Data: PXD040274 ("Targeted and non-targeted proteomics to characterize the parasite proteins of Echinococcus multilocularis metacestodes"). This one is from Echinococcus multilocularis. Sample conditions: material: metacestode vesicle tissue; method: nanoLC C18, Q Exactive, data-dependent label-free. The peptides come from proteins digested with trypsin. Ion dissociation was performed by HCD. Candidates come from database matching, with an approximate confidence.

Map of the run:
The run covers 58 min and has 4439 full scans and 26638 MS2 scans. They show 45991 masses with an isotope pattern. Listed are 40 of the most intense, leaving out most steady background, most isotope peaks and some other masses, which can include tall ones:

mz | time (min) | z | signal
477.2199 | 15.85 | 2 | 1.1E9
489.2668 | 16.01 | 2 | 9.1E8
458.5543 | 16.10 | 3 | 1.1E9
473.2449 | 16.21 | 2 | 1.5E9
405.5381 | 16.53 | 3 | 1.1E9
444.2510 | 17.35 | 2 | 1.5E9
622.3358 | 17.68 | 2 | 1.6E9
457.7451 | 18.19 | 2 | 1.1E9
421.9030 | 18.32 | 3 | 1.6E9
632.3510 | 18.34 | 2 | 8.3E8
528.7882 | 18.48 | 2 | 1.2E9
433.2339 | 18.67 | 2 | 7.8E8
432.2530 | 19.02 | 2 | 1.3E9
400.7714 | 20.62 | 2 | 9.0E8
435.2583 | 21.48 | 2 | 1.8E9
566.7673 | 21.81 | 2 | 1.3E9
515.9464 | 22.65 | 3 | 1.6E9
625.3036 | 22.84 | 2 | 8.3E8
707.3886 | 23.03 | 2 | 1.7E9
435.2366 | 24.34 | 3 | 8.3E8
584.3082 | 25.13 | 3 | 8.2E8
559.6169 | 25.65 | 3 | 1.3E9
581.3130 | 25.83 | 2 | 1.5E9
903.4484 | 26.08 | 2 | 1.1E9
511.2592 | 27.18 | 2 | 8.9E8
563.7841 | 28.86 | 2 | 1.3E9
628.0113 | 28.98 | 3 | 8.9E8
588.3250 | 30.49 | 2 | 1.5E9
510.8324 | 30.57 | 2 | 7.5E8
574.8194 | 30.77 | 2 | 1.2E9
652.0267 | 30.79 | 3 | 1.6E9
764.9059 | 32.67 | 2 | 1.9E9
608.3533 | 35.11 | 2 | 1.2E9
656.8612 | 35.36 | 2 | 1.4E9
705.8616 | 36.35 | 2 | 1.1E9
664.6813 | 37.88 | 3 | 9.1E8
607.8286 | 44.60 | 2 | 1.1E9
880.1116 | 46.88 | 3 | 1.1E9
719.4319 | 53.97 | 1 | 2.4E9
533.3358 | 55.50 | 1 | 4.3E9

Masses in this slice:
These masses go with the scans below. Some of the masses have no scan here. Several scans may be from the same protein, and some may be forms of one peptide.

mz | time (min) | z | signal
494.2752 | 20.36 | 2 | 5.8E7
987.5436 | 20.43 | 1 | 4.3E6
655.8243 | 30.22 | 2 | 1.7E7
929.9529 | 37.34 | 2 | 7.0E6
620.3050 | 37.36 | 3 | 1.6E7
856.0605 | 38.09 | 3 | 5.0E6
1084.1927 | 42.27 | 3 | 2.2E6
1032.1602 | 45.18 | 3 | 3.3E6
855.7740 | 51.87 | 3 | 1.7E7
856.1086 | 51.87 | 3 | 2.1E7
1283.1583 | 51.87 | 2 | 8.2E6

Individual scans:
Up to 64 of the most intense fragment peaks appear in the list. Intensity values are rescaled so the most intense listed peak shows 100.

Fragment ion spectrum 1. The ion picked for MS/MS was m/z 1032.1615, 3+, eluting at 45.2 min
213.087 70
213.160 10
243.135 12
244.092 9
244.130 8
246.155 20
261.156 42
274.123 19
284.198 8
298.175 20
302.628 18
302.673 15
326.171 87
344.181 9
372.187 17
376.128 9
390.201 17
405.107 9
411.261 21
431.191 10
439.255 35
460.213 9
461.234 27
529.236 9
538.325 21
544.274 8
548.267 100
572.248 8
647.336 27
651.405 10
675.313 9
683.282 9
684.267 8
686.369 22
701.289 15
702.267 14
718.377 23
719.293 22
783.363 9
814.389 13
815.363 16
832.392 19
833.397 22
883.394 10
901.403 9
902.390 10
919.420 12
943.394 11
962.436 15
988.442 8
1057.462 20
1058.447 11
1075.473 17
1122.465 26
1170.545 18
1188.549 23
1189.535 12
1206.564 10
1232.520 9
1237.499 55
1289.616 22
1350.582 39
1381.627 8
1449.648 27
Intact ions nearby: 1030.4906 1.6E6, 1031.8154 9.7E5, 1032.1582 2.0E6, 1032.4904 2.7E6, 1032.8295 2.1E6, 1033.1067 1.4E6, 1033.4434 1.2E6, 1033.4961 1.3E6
Identified fragments: 261.156: y2+, 390.201: y3+, 461.234: y4+, 548.267: y5+, 647.336: y6+, 718.377: y7+, 833.397: y8+, 962.436: y9+, 1122.465: y10+, 1237.499: y11+, 1350.582: y12+, 1449.648: y13+, 274.123: b2+, 719.293: b6+, 832.392: b7+, 919.420: b8+, 1206.564: b11+, 244.130: y2-NH3+, 372.187: y3-H2O+, 572.248: b5-H2O+, 701.289: b6-H2O+, 702.267: b6-NH3+, 815.363: b7-NH3+, 901.403: b8-H2O+, 902.390: b8-NH3+, 988.442: b9-H2O+, 1075.473: b10-H2O+, 1188.549: b11-H2O+, 1189.535: b11-NH3+, 213.087: internal-PD, 213.160: internal-IV, 243.135: internal-EL, 244.092: internal-EN, 298.175: internal-SIP, 326.171: internal-IPD, 344.181: internal-TEL, 376.128: internal-C[Carbamidomethyl]NT, 405.107: internal-DC[Carbamidomethyl]E, 439.255: internal-IPDL, 538.325: internal-PDLIV, 651.405: internal-PDLIVL
Possible peptides:
1) IC[Carbamidomethyl]NTTELSSSIPDLIVLDC[Carbamidomethyl]EDAVSAENK picked at isotope +1: confident, 99%
Protein: Citrate lyase subunit beta protein (A0A068Y3V7)

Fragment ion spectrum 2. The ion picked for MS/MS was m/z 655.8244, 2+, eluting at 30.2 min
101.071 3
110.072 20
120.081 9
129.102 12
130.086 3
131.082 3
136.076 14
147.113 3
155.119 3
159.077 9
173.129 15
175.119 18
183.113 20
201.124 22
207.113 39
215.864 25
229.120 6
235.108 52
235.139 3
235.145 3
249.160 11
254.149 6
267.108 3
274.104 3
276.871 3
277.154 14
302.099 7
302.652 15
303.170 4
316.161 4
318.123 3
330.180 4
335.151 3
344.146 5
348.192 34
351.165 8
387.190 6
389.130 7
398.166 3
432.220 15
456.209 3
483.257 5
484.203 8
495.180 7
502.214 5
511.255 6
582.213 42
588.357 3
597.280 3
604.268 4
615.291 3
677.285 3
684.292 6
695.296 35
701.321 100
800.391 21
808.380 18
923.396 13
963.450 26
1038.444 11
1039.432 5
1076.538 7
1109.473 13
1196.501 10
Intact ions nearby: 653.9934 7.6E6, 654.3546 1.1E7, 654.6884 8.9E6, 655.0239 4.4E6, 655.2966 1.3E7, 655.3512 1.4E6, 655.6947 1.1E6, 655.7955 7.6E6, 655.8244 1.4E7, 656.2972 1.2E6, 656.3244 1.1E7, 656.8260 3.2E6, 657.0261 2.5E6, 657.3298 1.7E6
Identified fragments: 175.119: y1+, 432.220: y3+, 604.268: y5+, 701.321: y6+, 351.165: y6++, 800.391: y7+, 963.450: y8+, 1076.538: y9+, 235.108: b2+, 348.192: b3+, 511.255: b4+, 684.292: y6-NH3+, 330.180: b3-H2O+, 207.113: a2+, 483.257: a4+, 249.160: internal-LY-CO, 254.149: internal-VPG, 277.154: internal-LY, 398.166: internal-PGDQ, 101.071: Q immonium, 120.081: F immonium, 136.076: Y immonium
Possible peptides:
1) SFLYVPGDQER: confident, 99%
Protein: Citrate lyase subunit beta protein (A0A068Y3V7)

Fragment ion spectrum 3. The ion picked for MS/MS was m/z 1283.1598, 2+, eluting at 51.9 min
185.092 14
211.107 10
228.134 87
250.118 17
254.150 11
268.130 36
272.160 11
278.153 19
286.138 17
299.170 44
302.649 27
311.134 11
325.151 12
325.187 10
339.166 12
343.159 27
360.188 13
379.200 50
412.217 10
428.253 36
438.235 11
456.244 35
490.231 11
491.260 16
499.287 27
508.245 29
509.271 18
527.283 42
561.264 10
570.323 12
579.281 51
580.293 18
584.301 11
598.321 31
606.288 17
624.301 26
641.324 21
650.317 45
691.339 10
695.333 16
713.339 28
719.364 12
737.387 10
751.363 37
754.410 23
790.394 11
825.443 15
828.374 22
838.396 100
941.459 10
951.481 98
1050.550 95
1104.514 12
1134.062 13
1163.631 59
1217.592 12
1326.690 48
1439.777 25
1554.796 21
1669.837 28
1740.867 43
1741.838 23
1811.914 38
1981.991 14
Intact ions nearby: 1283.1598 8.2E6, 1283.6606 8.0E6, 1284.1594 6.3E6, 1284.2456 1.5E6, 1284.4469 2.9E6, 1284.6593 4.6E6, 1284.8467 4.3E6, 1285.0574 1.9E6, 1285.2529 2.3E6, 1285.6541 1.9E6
Identified fragments: 278.153: y2+, 379.200: y3+, 508.245: y4+, 579.281: y5+, 650.317: y6+, 751.363: y7+, 838.396: y8+, 951.481: y9+, 1050.550: y10+, 1163.631: y11+, 1326.690: y12+, 1439.777: y13+, 1554.796: y14+, 1669.837: y15+, 1740.867: y16+, 1811.914: y17+, 228.134: b2+, 299.170: b3+, 584.301: b6+, 641.324: b7+, 754.410: b8+, 825.443: b9+, 490.231: y4-H2O+, 561.264: y5-H2O+, 211.107: b2-NH3+, 624.301: b7-NH3+, 737.387: b8-NH3+, 185.092: internal-PS, 254.150: internal-TGL-H2O, 268.130: internal-PST-H2O, 272.160: internal-TGL, 286.138: internal-PST, 343.159: internal-PSTG, 456.244: internal-PSTGL, 527.283: internal-PSTGLA
Possible peptides:
1) INAPSTGLAADDLYIVLSTAAETMK: confident, 99%
Protein: Citrate lyase subunit beta protein (A0A068Y3V7)

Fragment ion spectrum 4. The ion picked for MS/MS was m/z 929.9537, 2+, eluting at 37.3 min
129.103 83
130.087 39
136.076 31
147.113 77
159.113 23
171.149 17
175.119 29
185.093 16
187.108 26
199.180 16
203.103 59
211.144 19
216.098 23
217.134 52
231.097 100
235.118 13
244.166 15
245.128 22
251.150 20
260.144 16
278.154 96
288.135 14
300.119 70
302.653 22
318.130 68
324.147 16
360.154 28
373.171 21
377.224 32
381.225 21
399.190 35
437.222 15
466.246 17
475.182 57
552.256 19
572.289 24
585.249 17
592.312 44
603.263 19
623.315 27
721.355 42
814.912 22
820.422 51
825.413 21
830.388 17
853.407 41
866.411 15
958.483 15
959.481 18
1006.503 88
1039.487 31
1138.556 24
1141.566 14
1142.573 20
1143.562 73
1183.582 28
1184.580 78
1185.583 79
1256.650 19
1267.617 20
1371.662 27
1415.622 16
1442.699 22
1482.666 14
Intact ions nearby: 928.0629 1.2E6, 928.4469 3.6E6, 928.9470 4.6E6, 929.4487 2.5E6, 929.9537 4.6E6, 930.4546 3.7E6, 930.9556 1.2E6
Identified fragments: 147.113: y1+, 278.154: y2+, 377.224: y3+, 592.312: y5+, 721.355: y6+, 820.422: y7+, 1006.503: y8+, 1143.562: y9+, 572.289: y9++, 1256.650: y10+, 1371.662: y11+, 1442.699: y12+, 814.912: y14++, 231.097: b2+, 318.130: b3+, 603.263: b6+, 853.407: b8+, 1039.487: b9+, 1138.556: b10+, 129.103: y1-H2O+, 130.087: y1-NH3+, 260.144: y2-H2O+, 300.119: b3-H2O+, 399.190: b4-H2O+, 585.249: b6-H2O+, 203.103: a2+, 825.413: a8+, 159.113: internal-SV-CO, 187.108: internal-SV, 216.098: internal-SQ, 251.150: internal-LH, 324.147: internal-HW, 373.171: internal-SVAD, 552.256: internal-DLHW
Possible peptides:
1) TESVADLHWVESQVMK: confident, 99%
Protein: Citrate lyase subunit beta protein (A0A068Y3V7)

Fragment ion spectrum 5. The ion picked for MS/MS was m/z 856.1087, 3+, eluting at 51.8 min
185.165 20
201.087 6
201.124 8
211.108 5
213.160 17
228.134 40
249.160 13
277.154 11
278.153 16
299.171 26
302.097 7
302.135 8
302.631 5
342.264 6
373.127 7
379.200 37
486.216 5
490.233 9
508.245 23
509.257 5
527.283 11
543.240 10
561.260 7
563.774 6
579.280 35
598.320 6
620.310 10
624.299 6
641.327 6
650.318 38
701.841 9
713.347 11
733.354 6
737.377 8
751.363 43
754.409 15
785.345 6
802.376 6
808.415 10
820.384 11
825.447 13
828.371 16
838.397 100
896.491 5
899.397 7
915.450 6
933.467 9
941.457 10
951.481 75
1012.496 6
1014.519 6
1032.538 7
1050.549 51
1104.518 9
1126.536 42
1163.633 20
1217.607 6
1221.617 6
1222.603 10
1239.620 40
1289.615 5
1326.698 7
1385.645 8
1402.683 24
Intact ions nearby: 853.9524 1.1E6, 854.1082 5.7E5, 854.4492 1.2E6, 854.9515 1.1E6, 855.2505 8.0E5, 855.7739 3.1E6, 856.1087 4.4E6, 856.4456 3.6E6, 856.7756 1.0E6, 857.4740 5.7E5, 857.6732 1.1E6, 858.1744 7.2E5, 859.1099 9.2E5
Identified fragments: 278.153: y2+, 379.200: y3+, 508.245: y4+, 579.280: y5+, 650.318: y6+, 751.363: y7+, 838.397: y8+, 951.481: y9+, 1050.549: y10+, 1163.633: y11+, 1326.698: y12+, 228.134: b2+, 299.171: b3+, 641.327: b7+, 754.409: b8+, 825.447: b9+, 896.491: b10+, 1126.536: b12+, 1239.620: b13+, 1402.683: b14+, 490.233: y4-H2O+, 733.354: y7-H2O+, 820.384: y8-H2O+, 933.467: y9-H2O+, 1032.538: y10-H2O+, 1217.607: y24-H2O++, 211.108: b2-NH3+, 624.299: b7-NH3+, 737.377: b8-NH3+, 808.415: b9-NH3+, 1221.617: b13-H2O+, 1222.603: b13-NH3+, 1385.645: b14-NH3+, 185.165: internal-IV-CO, 201.087: internal-AE, 201.124: internal-LS, 213.160: internal-IV, 249.160: internal-LY-CO, 277.154: internal-LY, 302.097: internal-ADD, 302.135: internal-AET, 527.283: internal-PSTGLA
Possible peptides:
1) INAPSTGLAADDLYIVLSTAAETMK picked at isotope +1: confident, 99%
Protein: Citrate lyase subunit beta protein (A0A068Y3V7)

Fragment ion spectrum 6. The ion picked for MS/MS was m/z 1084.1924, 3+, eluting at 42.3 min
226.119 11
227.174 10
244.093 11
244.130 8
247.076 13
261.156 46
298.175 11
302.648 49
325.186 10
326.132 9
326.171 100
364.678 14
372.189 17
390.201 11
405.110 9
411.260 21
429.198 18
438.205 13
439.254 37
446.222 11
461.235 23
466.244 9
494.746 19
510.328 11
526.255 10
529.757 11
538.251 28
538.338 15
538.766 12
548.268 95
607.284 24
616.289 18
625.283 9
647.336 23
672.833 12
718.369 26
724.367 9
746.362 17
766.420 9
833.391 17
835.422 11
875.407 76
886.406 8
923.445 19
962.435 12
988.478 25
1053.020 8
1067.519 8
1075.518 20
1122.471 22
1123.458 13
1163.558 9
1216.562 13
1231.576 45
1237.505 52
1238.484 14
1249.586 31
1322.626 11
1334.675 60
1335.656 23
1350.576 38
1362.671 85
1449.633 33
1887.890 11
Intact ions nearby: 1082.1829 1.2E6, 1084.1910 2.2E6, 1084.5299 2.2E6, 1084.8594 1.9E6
Identified fragments: 261.156: y2+, 390.201: y3+, 461.235: y4+, 548.268: y5+, 647.336: y6+, 718.369: y7+, 833.391: y8+, 962.435: y9+, 1122.471: y10+, 1237.505: y11+, 1350.576: y12+, 1449.633: y13+, 1887.890: y17+, 746.362: b6+, 875.407: b7+, 438.205: b7++, 988.478: b8+, 494.746: b8++, 1075.518: b9+, 1249.586: b11+, 625.283: b11++, 1362.671: b12+, 244.130: y2-NH3+, 372.189: y3-H2O+, 526.255: b4-H2O+, 364.678: b6-H2O++, 429.198: b7-H2O++, 529.757: b9-NH3++, 1231.576: b11-H2O+, 616.289: b11-H2O++, 672.833: b12-H2O++, 835.422: b15-H2O++, 1334.675: a12+, 227.174: internal-LI, 244.093: internal-EN, 298.175: internal-SIP, 326.171: internal-IPD, 405.110: internal-DC[Carbamidomethyl]E, 439.254: internal-IPDL
Possible peptides:
1) RIC[Carbamidomethyl]NTTELSSSIPDLIVLDC[Carbamidomethyl]EDAVSAENK picked at isotope +1: confident, 99%
Protein: Citrate lyase subunit beta protein (A0A068Y3V7)

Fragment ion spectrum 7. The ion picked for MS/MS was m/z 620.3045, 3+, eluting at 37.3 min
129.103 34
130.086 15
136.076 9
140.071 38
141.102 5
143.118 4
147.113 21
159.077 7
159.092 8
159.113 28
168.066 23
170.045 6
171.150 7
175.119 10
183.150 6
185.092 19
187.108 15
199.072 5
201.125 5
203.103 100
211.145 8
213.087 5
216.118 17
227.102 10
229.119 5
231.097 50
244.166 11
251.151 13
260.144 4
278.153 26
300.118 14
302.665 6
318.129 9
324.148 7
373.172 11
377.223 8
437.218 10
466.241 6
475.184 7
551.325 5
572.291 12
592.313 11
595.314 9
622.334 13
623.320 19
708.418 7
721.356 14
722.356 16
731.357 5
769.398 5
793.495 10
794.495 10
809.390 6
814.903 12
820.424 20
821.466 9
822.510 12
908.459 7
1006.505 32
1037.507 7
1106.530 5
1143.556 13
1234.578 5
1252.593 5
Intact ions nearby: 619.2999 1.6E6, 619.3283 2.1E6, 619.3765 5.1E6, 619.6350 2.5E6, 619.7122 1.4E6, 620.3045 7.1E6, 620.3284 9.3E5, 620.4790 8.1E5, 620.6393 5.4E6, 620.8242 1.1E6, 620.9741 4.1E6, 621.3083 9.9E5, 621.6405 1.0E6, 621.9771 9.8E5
The same neutral mass as scan 4, at another charge and at about the same time. Recurring here: scan 4's y3+, y5+, y6+, y7+, y8+, y9+, y9++ and y14++.
Identified fragments: 147.113: y1+, 278.153: y2+, 377.223: y3+, 592.313: y5+, 721.356: y6+, 820.424: y7+, 1006.505: y8+, 1143.556: y9+, 572.291: y9++, 814.903: y14++, 231.097: b2+, 318.129: b3+, 129.103: y1-H2O+, 130.086: y1-NH3+, 260.144: y2-H2O+, 213.087: b2-H2O+, 300.118: b3-H2O+, 203.103: a2+, 159.113: internal-SV-CO, 187.108: internal-SV, 201.125: internal-DL-CO, 229.119: internal-DL, 251.151: internal-LH, 324.148: internal-HW, 373.172: internal-SVAD, 437.218: internal-ADLH, 159.092: W immonium
Possible peptides:
1) TESVADLHWVESQVMK: confident, 99%
Protein: Citrate lyase subunit beta protein (A0A068Y3V7)

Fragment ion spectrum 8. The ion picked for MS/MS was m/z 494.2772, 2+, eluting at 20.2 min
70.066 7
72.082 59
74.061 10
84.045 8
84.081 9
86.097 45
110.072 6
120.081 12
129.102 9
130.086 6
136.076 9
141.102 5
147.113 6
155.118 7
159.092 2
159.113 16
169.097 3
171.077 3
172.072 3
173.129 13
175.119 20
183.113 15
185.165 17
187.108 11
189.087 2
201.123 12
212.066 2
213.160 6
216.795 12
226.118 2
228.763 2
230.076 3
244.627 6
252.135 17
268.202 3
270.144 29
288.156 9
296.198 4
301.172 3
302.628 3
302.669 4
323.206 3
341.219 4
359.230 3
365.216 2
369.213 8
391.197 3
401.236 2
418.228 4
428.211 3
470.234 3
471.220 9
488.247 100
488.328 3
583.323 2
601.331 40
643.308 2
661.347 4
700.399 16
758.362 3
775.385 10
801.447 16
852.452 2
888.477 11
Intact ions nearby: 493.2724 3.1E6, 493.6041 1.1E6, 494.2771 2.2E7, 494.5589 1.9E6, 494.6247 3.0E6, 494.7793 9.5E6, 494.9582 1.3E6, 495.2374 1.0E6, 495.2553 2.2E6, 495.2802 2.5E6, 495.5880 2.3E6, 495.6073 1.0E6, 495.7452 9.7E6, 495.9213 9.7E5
Identified fragments: 175.119: y1+, 391.197: y3+, 488.247: y4+, 244.627: y4++, 601.331: y5+, 301.172: y5++, 700.399: y6+, 801.447: y7+, 888.477: y8+, 187.108: b2+, 288.156: b3+, 470.234: y4-H2O+, 471.220: y4-NH3+, 583.323: y5-H2O+, 169.097: b2-H2O+, 270.144: b3-H2O+, 369.213: b4-H2O+, 159.113: a2+, 171.077: internal-ST-H2O, 173.129: internal-TV-CO, 183.113: internal-TV-H2O, 185.165: internal-VI-CO, 189.087: internal-ST, 201.123: internal-TV, 213.160: internal-VI, 70.066: P immonium, 72.082: V immonium, 74.061: T immonium, 84.045: E-H2O immonium, 86.097: L/I immonium
Possible peptides:
1) VSTVIPSER: confident, 99%
Protein: Citrate lyase subunit beta protein (A0A068Y3V7)

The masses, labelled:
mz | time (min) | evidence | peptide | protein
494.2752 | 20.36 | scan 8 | VSTVIPSER | Citrate lyase subunit beta protein (A0A068Y3V7)
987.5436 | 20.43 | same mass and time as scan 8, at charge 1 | VSTVIPSER | Citrate lyase subunit beta protein (A0A068Y3V7)
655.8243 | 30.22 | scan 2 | SFLYVPGDQER | Citrate lyase subunit beta protein (A0A068Y3V7)
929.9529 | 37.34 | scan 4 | TESVADLHWVESQVMK | Citrate lyase subunit beta protein (A0A068Y3V7)
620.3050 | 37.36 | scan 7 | TESVADLHWVESQVMK | Citrate lyase subunit beta protein (A0A068Y3V7)
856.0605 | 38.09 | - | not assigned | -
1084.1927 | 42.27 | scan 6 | RIC[Carbamidomethyl]NTTELSSSIPDLIVLDC[Carbamidomethyl]EDAVSAENK picked at isotope +1 | Citrate lyase subunit beta protein (A0A068Y3V7)
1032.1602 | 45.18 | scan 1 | IC[Carbamidomethyl]NTTELSSSIPDLIVLDC[Carbamidomethyl]EDAVSAENK picked at isotope +1 | Citrate lyase subunit beta protein (A0A068Y3V7)
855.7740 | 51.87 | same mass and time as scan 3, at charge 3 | INAPSTGLAADDLYIVLSTAAETMK | Citrate lyase subunit beta protein (A0A068Y3V7)
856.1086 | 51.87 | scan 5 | INAPSTGLAADDLYIVLSTAAETMK picked at isotope +1 | Citrate lyase subunit beta protein (A0A068Y3V7)
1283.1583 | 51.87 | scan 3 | INAPSTGLAADDLYIVLSTAAETMK | Citrate lyase subunit beta protein (A0A068Y3V7)

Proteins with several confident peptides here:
- Scans 1, 2, 3, 4, 5, 6, 7 and 8: 6 peptides of Citrate lyase subunit beta protein (A0A068Y3V7). These scans cover residues 24-32, 36-46, 53-81, 112-136 and 153-168 of its 418 residues.